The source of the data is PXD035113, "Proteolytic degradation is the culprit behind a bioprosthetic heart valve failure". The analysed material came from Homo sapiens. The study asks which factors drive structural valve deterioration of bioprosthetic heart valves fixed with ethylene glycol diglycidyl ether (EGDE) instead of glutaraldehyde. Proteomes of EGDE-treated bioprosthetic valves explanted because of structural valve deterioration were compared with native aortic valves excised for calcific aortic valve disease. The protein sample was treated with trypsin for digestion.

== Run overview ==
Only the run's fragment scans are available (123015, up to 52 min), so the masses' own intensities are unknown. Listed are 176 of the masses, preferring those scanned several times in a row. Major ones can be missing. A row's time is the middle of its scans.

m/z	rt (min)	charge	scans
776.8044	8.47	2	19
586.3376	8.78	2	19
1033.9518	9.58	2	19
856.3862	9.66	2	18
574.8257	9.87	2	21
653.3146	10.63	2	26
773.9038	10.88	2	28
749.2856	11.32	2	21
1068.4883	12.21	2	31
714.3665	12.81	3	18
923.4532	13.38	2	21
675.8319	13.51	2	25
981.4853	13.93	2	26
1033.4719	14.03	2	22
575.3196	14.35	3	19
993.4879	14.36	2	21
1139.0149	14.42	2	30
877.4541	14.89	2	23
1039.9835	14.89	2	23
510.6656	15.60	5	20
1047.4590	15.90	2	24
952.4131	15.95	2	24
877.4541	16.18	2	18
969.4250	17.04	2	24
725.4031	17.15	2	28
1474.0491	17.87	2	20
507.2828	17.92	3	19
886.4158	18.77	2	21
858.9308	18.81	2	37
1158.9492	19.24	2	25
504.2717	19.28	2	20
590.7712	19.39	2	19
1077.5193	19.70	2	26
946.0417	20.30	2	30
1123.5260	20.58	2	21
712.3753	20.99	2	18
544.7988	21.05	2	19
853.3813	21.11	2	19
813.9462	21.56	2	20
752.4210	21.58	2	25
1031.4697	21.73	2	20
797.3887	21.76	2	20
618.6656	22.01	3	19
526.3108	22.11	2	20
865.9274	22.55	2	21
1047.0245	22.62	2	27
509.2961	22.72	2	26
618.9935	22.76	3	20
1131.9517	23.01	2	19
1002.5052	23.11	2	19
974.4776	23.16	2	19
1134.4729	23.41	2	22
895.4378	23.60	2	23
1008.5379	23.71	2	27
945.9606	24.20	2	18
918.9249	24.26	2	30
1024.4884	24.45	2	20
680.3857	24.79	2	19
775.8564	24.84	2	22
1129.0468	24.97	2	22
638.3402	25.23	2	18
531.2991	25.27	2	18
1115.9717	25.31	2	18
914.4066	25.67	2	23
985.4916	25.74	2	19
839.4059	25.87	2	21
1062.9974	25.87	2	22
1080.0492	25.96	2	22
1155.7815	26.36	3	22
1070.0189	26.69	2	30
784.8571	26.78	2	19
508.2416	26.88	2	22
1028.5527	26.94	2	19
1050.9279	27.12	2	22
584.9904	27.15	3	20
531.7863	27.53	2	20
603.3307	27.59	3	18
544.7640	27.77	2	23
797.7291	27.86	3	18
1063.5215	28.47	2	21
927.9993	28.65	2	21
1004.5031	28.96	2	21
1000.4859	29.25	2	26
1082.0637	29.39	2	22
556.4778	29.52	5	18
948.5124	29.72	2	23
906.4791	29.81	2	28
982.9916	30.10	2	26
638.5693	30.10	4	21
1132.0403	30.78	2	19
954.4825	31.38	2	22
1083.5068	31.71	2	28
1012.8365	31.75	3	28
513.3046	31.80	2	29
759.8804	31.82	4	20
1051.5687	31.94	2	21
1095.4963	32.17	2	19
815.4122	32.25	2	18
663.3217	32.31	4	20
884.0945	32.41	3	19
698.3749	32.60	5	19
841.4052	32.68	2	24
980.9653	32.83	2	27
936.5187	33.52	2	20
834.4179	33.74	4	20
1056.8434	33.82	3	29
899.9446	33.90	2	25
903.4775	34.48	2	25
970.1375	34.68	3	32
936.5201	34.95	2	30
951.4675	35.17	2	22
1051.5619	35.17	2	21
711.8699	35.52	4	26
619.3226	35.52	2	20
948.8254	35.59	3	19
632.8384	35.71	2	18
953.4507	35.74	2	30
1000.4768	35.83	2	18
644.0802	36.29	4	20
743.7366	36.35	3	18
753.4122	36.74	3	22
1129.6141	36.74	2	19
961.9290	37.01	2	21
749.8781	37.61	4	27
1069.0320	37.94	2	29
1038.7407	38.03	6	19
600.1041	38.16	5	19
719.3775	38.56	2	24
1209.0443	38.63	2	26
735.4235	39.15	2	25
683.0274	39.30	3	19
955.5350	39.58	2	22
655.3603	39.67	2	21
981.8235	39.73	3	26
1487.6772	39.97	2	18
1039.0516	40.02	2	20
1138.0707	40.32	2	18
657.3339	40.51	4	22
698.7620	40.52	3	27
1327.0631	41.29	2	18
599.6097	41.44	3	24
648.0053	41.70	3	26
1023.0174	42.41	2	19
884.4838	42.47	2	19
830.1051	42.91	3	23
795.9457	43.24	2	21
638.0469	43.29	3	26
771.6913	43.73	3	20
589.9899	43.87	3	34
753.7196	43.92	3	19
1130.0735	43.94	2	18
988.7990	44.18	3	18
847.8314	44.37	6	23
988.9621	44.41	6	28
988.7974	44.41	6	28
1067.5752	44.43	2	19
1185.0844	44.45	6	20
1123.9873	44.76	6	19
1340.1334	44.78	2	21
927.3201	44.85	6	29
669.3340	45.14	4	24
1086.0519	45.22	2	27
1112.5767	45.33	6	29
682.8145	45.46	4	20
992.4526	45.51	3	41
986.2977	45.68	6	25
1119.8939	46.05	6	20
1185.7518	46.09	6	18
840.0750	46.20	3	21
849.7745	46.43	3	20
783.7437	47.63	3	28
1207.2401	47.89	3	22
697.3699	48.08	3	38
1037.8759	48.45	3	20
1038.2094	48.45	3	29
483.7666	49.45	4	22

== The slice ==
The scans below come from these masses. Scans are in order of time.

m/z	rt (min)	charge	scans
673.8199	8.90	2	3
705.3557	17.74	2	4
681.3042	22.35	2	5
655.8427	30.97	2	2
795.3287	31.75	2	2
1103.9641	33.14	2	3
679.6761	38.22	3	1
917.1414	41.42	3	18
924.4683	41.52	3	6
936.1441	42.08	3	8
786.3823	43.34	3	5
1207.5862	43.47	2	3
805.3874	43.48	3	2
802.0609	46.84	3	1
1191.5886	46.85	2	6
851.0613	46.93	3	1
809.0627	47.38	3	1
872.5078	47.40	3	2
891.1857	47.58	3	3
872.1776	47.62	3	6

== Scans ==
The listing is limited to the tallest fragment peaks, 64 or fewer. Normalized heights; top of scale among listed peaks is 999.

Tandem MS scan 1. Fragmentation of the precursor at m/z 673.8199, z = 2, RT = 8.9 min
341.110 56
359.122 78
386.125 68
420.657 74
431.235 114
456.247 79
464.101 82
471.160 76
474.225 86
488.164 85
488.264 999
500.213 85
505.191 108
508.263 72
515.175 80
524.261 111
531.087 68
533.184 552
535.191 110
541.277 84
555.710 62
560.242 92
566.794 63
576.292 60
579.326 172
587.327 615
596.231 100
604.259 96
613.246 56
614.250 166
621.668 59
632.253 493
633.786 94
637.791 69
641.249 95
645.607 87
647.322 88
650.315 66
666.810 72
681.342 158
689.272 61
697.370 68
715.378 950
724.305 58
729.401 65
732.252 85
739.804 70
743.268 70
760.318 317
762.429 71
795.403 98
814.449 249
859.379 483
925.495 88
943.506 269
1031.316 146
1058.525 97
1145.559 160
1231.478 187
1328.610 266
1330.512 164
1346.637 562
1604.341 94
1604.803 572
Shortlist:
#1 (+57.02)-SGSDEVQVGQQR [0.70]
Fragment ions:
431.235: y3
488.264: y4
587.327: y5
715.378: y6
814.449: y7
943.506: y8
1058.525: y9
1145.559: y10
533.184: b5
632.253: b6
760.318: b7
859.379: b8
925.495: y8-18
386.125: b4-18
515.175: b5-18
614.250: b6-18
505.191: a5
604.259: a6
1346.637: precursor
456.247: internal-EVQV

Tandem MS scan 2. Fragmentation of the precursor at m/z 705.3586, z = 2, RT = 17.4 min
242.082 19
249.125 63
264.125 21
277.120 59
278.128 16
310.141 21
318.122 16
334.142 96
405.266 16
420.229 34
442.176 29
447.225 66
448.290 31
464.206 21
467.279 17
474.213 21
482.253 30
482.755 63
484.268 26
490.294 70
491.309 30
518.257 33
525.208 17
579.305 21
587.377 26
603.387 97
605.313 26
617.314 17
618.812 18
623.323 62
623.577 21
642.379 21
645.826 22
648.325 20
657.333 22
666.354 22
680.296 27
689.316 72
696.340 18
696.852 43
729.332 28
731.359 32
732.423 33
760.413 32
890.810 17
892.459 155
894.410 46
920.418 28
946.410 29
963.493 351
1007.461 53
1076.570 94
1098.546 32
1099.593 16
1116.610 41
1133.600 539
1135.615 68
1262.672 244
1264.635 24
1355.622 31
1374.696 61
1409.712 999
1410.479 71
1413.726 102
Shortlist:
#1 FEGIAC(+57.02)EISKQK [0.99]
Fragment ions:
490.294: y4
603.387: y5
732.423: y6
892.459: y7
963.493: y8
482.253: y8(2+)
1076.570: y9
1133.600: y10
277.120: b2
334.142: b3
447.225: b4
518.257: b5
920.418: b8
1007.461: b9
623.323: y11-17(2+)
249.125: a2
696.340: precursor-18(2+)
696.852: precursor-17(2+)
1409.712: precursor

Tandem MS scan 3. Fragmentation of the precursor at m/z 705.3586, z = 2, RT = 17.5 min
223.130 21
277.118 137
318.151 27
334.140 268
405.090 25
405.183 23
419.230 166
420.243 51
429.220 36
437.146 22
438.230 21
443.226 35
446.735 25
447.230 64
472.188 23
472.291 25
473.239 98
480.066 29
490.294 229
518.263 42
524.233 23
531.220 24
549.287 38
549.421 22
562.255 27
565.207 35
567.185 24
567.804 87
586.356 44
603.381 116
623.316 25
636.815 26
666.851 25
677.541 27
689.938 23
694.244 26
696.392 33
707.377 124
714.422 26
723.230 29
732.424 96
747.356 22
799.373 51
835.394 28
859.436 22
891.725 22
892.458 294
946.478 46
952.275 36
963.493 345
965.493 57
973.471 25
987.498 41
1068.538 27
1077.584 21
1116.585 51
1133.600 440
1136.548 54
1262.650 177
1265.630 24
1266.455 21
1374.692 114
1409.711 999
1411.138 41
Same precursor as scan 2 and at about the same time. The peaks in common include scan 2's b4, b5, y4, y5, y6, y7, y8 and y10.
Shortlist:
#1 FEGIAC(+57.02)EISKQK [0.99]
Fragment ions:
490.294: y4
603.381: y5
732.424: y6
892.458: y7
446.735: y7(2+)
963.493: y8
1133.600: y10
1262.650: y11
277.118: b2
334.140: b3
447.230: b4
518.263: b5
472.291: y4-18
586.356: y5-17
714.422: y6-18
946.478: y8-17
473.239: y8-18(2+)
1116.585: y10-17
623.316: y11-17(2+)
429.220: b4-18
419.230: a4
1409.711: precursor

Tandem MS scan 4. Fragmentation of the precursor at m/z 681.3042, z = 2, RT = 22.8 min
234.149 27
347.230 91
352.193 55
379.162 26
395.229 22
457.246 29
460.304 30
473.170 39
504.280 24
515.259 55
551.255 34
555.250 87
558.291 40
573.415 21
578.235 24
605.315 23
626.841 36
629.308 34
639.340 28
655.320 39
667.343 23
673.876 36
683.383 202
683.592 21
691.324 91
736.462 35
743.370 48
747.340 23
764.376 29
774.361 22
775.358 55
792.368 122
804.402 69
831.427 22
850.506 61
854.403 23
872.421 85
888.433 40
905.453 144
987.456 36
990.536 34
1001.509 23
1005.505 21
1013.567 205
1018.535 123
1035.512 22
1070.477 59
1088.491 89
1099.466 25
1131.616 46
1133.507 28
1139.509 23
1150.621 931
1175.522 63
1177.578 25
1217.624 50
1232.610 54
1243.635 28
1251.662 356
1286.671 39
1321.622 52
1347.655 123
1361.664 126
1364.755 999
Shortlist:
#1 WSTDEANTYFK [0.90]
Fragment ions:
457.246: y3
558.291: y4
743.370: y6
872.421: y7
987.456: y8
1088.491: y9
1175.522: y10
655.320: y5-17
854.403: y7-18
1070.477: y9-18

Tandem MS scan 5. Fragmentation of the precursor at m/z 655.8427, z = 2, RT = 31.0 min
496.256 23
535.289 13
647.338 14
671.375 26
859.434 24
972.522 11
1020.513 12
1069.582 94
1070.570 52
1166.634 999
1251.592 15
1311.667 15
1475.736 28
Shortlist:
#1 GSPPISYIWYK [0.99]
Fragment ions:
496.256: y3
859.434: y6
972.522: y7
1069.582: y8
535.289: y8(2+)
1166.634: y9
647.338: precursor-17(2+)
671.375: internal-PPISYI

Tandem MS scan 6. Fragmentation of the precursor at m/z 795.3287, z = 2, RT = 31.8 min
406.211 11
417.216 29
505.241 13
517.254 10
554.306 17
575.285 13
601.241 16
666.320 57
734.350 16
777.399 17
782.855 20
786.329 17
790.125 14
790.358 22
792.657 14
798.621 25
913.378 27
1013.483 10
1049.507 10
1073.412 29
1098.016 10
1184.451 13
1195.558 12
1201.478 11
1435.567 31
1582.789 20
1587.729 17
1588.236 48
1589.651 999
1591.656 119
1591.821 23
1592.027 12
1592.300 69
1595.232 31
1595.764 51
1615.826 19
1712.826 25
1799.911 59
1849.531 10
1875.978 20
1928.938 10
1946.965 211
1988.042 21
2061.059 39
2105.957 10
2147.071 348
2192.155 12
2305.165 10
Shortlist:
#1 PGSFQC(+57.02)SC(+57.02)PSSGYR [0.90]
Fragment ions:
666.320: y6
913.378: y8
1073.412: y9
1201.478: y10
601.241: y10(2+)
1435.567: y12
1184.451: y10-17
786.329: precursor-18(2+)
1589.651: precursor

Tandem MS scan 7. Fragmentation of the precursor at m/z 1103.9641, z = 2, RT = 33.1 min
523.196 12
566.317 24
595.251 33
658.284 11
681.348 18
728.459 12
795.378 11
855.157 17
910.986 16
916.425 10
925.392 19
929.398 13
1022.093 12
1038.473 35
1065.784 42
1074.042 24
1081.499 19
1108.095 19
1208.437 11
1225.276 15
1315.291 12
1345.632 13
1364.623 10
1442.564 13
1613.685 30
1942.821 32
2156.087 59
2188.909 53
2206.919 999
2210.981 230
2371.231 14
Shortlist:
#1 TYGLC(+57.02)GIC(+57.02)DEN(+0.98)GANDFMLR [0.85]
Fragment ions:
566.317: y4
681.348: y5
795.378: y6
1038.473: y9
1442.564: y12
1942.821: y17
595.251: b5
925.392: b8
2206.919: precursor

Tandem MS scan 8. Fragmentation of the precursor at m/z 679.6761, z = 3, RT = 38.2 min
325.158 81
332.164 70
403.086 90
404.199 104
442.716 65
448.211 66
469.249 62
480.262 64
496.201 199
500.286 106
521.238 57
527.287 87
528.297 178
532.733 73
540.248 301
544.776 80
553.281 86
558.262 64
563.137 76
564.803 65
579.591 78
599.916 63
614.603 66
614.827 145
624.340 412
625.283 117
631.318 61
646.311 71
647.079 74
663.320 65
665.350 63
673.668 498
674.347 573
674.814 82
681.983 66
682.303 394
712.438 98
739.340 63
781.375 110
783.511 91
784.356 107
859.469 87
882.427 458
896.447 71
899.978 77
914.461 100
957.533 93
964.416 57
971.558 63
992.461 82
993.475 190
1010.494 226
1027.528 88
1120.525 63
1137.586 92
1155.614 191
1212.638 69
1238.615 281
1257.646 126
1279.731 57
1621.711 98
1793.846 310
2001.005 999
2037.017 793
Shortlist:
#1 QDNSIKDLLQTVEDQYK [0.90]
Fragment ions:
682.303: y5
781.375: y6
882.427: y7
1010.494: y8
558.262: b5
914.461: b8
1027.528: b9
1155.614: b10
992.461: y8-18
993.475: y8-17
553.281: y9-18(2+)
540.248: b5-18
784.356: b7-17
896.447: b8-18
1137.586: b10-18
1238.615: b11-18
673.668: precursor-18(3+)
2037.017: precursor

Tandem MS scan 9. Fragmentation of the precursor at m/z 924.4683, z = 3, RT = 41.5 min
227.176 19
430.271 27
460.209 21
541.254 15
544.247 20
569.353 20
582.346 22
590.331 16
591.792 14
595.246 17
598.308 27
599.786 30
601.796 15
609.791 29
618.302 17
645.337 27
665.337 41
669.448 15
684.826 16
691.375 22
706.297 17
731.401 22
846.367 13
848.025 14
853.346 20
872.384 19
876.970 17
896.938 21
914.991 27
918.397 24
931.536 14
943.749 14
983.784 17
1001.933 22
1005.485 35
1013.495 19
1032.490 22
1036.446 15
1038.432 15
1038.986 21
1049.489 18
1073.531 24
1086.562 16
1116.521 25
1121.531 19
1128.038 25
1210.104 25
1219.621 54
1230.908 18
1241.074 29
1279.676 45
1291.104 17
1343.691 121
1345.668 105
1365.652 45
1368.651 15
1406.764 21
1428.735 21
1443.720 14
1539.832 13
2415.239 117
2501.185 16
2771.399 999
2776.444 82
Shortlist: not identified

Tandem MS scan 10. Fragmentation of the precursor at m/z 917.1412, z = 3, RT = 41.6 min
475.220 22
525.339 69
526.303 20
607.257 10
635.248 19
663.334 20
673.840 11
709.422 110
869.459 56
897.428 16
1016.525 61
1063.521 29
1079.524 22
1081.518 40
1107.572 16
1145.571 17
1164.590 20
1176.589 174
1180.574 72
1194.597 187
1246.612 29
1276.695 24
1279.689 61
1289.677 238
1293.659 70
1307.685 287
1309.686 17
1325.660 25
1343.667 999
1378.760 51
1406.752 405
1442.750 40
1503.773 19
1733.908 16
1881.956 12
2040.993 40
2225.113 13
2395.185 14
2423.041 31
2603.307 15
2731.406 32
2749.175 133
Shortlist:
#1 LLEPHC(+57.02)FPLSLVPTEFC(+57.02)PSPPALK [0.99]
Fragment ions:
525.339: y5
709.422: y7
869.459: y8
1016.525: y9
1145.571: y10
1246.612: y11
1343.667: y12
1442.750: y13
897.428: b7
1107.572: b9
1194.597: b10
1307.685: b11
1406.752: b12
1733.908: b15
2040.993: b17
2225.113: b19
2603.307: b23
1325.660: y12-18
663.334: y12-18(2+)
1176.589: b10-18
1289.677: b11-18
1279.689: a11
1378.760: a12
475.220: internal-PTEF
635.248: internal-PTEFC(+57.02)

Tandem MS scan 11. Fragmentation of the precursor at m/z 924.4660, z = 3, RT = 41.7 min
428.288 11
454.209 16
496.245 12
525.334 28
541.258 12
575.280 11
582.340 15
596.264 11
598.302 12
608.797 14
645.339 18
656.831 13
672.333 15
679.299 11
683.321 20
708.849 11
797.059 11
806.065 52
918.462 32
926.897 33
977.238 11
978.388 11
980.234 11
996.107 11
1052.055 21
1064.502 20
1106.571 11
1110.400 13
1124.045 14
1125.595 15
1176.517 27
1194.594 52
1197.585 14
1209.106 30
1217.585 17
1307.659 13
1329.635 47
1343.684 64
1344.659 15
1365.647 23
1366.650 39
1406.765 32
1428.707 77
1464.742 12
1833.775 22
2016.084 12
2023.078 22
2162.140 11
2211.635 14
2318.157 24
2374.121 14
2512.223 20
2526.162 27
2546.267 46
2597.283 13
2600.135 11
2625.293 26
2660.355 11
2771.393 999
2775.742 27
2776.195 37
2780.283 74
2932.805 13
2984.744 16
Shortlist:
#1 LLEPHC(+57.02)FPLSLVPTEFC(+57.02)PSPPALK, carrying a sodium ion in place of a proton (+21.982 Da) at an undetermined site [0.25]
Fragment ions:
428.288: y4
525.334: y5
1365.647: y12
683.321: y12(2+)
1464.742: y13
806.065: y21(3+)
1329.635: y23(2+)
1194.594: b10
1307.659: b11
1406.765: b12
1124.045: b19(2+)
2512.223: b22
2625.293: b23
575.280: y10-18(2+)
645.339: b11-18(2+)
2597.283: a23
918.462: precursor-18(3+)
2771.393: precursor

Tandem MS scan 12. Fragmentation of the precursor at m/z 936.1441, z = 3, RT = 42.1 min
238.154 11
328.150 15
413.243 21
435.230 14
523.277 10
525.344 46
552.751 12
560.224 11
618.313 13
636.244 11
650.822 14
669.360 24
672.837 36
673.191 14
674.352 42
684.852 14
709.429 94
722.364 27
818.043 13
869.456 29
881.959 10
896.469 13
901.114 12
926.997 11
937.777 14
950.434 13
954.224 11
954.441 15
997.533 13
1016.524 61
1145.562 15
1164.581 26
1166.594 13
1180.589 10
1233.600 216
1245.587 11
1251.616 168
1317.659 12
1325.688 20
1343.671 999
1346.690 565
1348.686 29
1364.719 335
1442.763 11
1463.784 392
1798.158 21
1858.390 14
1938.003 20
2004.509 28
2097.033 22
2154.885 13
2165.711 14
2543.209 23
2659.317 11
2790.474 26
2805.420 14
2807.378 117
Shortlist:
#1 (+57.02)-LLEPHC(+57.02)FPLSLVPTEFC(+57.02)PSPPALK [0.25]
#2 LLE(+57.02)PHC(+57.02)FPLSLVPTEFC(+57.02)PSPPALK [0.10]
Same sequence; the site is what is uncertain.
Fragment ions for the leading candidate:
525.344: y5
709.429: y7
869.456: y8
435.230: y8(2+)
1016.524: y9
1145.562: y10
1343.671: y12
1442.763: y13
926.997: y17(2+)
413.243: b3
954.441: b7
1164.581: b9
1251.616: b10
1364.719: b11
1463.784: b12
1938.003: b16
1233.600: b10-18
1346.690: b11-18
328.150: internal-PTE

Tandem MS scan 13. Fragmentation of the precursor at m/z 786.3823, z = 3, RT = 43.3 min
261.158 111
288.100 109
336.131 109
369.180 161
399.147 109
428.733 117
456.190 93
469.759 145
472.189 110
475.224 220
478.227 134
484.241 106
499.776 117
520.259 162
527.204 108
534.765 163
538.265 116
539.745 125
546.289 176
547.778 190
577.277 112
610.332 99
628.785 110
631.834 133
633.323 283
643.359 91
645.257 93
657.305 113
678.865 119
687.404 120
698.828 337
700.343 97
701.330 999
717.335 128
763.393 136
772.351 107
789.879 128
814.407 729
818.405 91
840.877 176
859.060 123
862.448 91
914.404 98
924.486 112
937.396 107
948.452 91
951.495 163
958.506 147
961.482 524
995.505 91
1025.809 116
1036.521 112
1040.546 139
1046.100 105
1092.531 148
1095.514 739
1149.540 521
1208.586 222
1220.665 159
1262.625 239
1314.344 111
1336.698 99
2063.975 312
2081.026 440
Shortlist:
#1 NYAEAK(+57.02)DVFLGMFLYEYAR [0.15]
#2 (+57.02)-NYAEAKDVFLGMFLYEYAR [0.10]
#3 NYAEAKD(+57.02)VFLGMFLYEYAR [0.10]
#4 NYAE(+57.02)AKDVFLGMFLYEYAR [0.05]
Same sequence; the site is what is uncertain.
Fragment ions for the leading candidate:
538.265: y4
701.330: y5
814.407: y6
961.482: y7
1092.531: y8
1149.540: y9
1262.625: y10
948.452: b8
1095.514: b9
1208.586: b10
633.323: b11(2+)
698.828: b12(2+)
772.351: b13(2+)
520.259: y4-18
539.745: b9-17(2+)

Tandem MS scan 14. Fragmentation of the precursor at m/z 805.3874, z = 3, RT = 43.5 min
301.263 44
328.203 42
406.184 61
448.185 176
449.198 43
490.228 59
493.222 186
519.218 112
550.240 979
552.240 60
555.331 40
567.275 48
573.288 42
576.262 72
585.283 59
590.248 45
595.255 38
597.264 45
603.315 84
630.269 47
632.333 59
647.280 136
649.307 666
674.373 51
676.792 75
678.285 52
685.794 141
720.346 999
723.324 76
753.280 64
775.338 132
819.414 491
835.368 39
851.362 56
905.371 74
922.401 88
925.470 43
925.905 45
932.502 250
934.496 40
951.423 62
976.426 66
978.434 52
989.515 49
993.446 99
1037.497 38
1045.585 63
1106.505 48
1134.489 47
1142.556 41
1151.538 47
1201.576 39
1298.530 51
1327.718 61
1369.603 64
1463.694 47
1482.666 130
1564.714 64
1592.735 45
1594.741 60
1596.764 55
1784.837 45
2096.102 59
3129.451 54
Shortlist:
#1 ANFDAQQFAGTW(+31.99)LLVAVGSAC(+57.02)R [0.90]
Fragment ions:
406.184: y3
493.222: y4
550.240: y5
649.307: y6
720.346: y7
819.414: y8
932.502: y9
1045.585: y10
632.333: y11(2+)
448.185: b4
519.218: b5
647.280: b6
775.338: b7
922.401: b8
993.446: b9
1369.603: b12
1482.666: b13
905.371: b8-17
976.426: b9-17
1134.489: b11-17
490.228: internal-GTW(+31.99)L

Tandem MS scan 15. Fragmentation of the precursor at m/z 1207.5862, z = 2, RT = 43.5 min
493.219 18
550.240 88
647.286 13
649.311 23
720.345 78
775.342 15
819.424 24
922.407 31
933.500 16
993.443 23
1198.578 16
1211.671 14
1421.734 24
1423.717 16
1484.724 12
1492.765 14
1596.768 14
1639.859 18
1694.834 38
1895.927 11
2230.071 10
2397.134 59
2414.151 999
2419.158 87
Shortlist:
#1 ANFDAQQFAGTW(+31.99)LLVAVGSAC(+57.02)R [0.35]
Fragment ions:
493.219: y4
550.240: y5
649.311: y6
720.345: y7
819.424: y8
1421.734: y13
1492.765: y14
1895.927: y17
647.286: b6
775.342: b7
922.407: b8
993.443: b9
1694.834: b15
1198.578: precursor-18(2+)
2414.151: precursor

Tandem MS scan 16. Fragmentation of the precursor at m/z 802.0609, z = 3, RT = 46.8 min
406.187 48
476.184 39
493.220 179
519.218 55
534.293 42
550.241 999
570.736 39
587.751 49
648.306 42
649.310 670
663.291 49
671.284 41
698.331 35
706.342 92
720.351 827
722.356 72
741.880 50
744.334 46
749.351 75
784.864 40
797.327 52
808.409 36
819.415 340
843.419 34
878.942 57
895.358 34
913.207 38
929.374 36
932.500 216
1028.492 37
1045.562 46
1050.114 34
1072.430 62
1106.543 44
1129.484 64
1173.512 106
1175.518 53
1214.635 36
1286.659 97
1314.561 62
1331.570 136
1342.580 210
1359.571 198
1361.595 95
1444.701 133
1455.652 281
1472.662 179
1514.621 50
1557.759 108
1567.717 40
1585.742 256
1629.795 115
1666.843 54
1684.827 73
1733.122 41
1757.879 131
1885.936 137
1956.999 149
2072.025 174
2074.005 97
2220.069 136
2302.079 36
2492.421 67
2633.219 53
Shortlist: unassigned

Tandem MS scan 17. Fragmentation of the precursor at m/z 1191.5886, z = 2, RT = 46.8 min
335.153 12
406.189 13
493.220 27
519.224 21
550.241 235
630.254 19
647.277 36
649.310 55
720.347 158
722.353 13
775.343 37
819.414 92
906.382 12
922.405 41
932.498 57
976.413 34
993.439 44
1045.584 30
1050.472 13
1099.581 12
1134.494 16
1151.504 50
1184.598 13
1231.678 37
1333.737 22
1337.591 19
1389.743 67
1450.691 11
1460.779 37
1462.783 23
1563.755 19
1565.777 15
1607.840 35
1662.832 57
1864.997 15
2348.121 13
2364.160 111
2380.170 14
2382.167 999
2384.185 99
Against scan 14, the neutral mass is about 31.98 Da lighter. Shared peaks include scan 14's y3, y4, y5, y6, y7, y8, y9 and y10. Moved by the same mass: that scan's b13 to 1450.691.
Shortlist:
#1 ANFDAQQFAGTWLLVAVGSAC(+57.02)R [0.99]
Fragment ions:
335.153: y2
406.189: y3
493.220: y4
550.241: y5
649.310: y6
720.347: y7
819.414: y8
932.498: y9
1045.584: y10
1231.678: y11
1389.743: y13
1460.779: y14
1607.840: y15
519.224: b5
647.277: b6
775.343: b7
922.405: b8
993.439: b9
1050.472: b10
1151.504: b11
1337.591: b12
1450.691: b13
1563.755: b14
1662.832: b15
630.254: b6-17
976.413: b9-17
1134.494: b11-17
2382.167: precursor

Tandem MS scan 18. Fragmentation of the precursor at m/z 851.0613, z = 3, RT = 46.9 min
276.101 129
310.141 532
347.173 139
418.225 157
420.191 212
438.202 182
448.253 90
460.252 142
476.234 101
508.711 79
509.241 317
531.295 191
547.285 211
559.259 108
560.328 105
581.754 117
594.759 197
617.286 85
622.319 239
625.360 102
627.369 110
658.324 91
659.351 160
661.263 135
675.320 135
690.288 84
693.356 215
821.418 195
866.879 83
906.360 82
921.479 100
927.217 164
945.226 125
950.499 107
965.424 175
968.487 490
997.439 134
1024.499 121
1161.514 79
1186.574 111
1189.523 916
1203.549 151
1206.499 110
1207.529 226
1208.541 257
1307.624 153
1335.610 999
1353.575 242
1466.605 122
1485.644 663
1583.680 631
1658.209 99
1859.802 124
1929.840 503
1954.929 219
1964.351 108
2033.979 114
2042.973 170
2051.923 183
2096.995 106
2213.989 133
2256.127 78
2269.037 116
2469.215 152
Shortlist:
#1 YYGGGYGSTQATFMVFQALAQYQ [0.99]
Fragment ions:
310.141: y2
438.202: y3
509.241: y4
622.319: y5
693.356: y6
821.418: y7
968.487: y8
661.263: b6
906.360: b9
1206.499: b12
1353.575: b13
1583.680: b15
1929.840: b18
420.191: y3-18
1466.605: b14-18
347.173: internal-FQA
460.252: internal-FQAL

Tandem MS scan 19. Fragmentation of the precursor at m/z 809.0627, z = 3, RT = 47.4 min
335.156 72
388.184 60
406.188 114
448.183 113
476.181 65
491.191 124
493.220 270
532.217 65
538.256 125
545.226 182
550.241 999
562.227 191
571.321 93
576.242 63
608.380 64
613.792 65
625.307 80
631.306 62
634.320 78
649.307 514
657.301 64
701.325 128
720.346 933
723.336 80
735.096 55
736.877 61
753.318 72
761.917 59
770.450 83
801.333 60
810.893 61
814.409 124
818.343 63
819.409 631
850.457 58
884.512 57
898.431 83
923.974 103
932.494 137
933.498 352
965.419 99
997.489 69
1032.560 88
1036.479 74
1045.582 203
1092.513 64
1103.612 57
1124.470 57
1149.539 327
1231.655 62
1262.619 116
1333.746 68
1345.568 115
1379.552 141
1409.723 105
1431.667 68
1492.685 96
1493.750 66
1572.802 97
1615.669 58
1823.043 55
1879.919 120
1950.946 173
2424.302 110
Against scan 17, the neutral mass is about 43.00 Da heavier. Recurring here: scan 17's y4, y5, y6, y7, y8, y9, y10 and y11. Shifted by that mass: scan 17's b5 to 562.227, b7 to 818.343, b8 to 965.419.
Shortlist:
#1 (+43.01)-ANFDAQQFAGTWLLVAVGSAC(+57.02)R [0.85]
Fragment ions:
335.156: y2
406.188: y3
493.220: y4
550.241: y5
649.307: y6
720.346: y7
819.409: y8
932.494: y9
1045.582: y10
1231.655: y11
491.191: b4
562.227: b5
818.343: b7
965.419: b8
631.306: y6-18
923.974: y17-17(2+)
448.183: internal-NFDA

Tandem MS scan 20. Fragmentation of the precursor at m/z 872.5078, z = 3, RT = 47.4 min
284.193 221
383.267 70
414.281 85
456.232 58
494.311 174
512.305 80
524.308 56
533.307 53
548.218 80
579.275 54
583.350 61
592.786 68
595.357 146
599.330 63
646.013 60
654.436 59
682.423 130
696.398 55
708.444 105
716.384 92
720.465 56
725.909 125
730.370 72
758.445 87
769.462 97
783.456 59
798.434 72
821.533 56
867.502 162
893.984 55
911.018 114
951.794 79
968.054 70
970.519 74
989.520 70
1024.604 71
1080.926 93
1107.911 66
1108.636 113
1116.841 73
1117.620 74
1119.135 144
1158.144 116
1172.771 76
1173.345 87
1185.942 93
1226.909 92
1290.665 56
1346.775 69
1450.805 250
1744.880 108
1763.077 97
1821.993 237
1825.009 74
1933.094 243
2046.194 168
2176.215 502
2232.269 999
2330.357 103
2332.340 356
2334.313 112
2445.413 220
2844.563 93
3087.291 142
Shortlist:
#1 GLLVGEILSAVLSQEGIN(+0.98)ILTHLPK [0.75]
#2 GLLVGEILSAVLSQ(+0.98)EGINILTHLPK [0.20]
Same sequence; the site is what is uncertain.
Fragment ions for the leading candidate:
494.311: y4
595.357: y5
708.444: y6
821.533: y7
1450.805: y13
725.909: y13(2+)
867.502: y16(2+)
911.018: y17(2+)
2176.215: y20
2332.340: y22
2445.413: y23
284.193: b3
383.267: b4
682.423: b7
1108.636: y21-17(2+)
1158.144: y22-17(2+)

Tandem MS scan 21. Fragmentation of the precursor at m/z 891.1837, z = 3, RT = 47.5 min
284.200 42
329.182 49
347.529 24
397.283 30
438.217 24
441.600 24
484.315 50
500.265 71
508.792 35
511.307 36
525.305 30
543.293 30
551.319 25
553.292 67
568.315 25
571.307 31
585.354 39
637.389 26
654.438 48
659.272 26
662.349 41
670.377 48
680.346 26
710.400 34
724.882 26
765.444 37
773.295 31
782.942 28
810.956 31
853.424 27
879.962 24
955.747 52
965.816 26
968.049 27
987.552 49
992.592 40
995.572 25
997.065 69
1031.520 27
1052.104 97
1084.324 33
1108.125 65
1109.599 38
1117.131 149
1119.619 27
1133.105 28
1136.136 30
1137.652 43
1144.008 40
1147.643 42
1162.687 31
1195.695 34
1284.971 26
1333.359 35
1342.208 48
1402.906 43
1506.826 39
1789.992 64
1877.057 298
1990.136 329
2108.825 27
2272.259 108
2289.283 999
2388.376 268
Shortlist:
#1 GLLVGEILSAVLSQEGINILTH(+57.02)LPK [0.35]
Fragment ions:
992.592: y8
1162.687: y10
710.400: y12(2+)
1506.826: y13
1789.992: y16
1877.057: y17
1990.136: y18
995.572: y18(2+)
1052.104: y19(2+)
2289.283: y21
2388.376: y22
284.200: b3
1108.125: y20-17(2+)
2272.259: y21-17
1136.136: y21-18(2+)
551.319: b6-18
329.182: internal-LSQ

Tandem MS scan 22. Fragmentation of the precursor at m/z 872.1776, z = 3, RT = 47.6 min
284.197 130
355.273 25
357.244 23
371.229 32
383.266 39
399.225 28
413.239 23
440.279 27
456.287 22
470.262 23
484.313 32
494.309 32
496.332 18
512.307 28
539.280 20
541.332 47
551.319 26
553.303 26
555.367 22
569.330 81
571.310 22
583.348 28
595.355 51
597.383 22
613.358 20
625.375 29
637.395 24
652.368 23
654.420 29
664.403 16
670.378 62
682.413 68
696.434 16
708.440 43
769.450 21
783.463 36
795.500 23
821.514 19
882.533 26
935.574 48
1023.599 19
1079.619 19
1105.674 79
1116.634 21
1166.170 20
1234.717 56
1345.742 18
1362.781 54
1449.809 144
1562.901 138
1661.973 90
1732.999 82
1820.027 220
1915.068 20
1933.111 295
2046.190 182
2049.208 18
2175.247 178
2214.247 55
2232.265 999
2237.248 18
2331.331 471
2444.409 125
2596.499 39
Shortlist:
#1 GLLVGEILSAVLSQEGINILTHLPK [0.99]
Fragment ions:
494.309: y4
595.355: y5
708.440: y6
935.574: y8
1105.674: y10
1234.717: y11
1362.781: y12
1449.809: y13
1562.901: y14
1661.973: y15
1732.999: y16
1820.027: y17
1933.111: y18
2046.190: y19
1023.599: y19(2+)
2175.247: y20
2232.265: y21
1116.634: y21(2+)
2331.331: y22
1166.170: y22(2+)
2444.409: y23
284.197: b3
383.266: b4
569.330: b6
682.413: b7
795.500: b8
882.533: b9
1345.742: y12-17
1079.619: y20-17(2+)
2214.247: y21-18
551.319: b6-18
664.403: b7-18
355.273: a4
541.332: a6
654.420: a7
371.229: internal-LSAV
399.225: internal-LVGE
413.239: internal-GEIL

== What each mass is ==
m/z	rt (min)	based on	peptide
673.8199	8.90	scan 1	(+57.02)-SGSDEVQVGQQR (uncertain)
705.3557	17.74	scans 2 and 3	FEGIAC(+57.02)EISKQK
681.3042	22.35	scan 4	WSTDEANTYFK
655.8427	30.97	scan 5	GSPPISYIWYK
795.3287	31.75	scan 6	PGSFQC(+57.02)SC(+57.02)PSSGYR
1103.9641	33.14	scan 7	TYGLC(+57.02)GIC(+57.02)DEN(+0.98)GANDFMLR
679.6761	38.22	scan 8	QDNSIKDLLQTVEDQYK
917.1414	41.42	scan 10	LLEPHC(+57.02)FPLSLVPTEFC(+57.02)PSPPALK
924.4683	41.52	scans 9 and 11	LLEPHC(+57.02)FPLSLVPTEFC(+57.02)PSPPALK, carrying a sodium ion in place of a proton (+21.982 Da) at an undetermined site (only a guess)
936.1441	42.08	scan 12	(+57.02)-LLEPHC(+57.02)FPLSLVPTEFC(+57.02)PSPPALK (only a guess)
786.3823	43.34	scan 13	NYAEAK(+57.02)DVFLGMFLYEYAR (only a guess)
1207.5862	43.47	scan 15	ANFDAQQFAGTW(+31.99)LLVAVGSAC(+57.02)R (only a guess)
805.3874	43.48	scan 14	ANFDAQQFAGTW(+31.99)LLVAVGSAC(+57.02)R
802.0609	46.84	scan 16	unknown
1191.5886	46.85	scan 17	ANFDAQQFAGTWLLVAVGSAC(+57.02)R
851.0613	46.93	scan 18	YYGGGYGSTQATFMVFQALAQYQ
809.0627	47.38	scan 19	(+43.01)-ANFDAQQFAGTWLLVAVGSAC(+57.02)R
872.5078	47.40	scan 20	GLLVGEILSAVLSQEGIN(+0.98)ILTHLPK (site uncertain)
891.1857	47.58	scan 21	GLLVGEILSAVLSQEGINILTH(+57.02)LPK (only a guess)
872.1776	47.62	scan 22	GLLVGEILSAVLSQEGINILTHLPK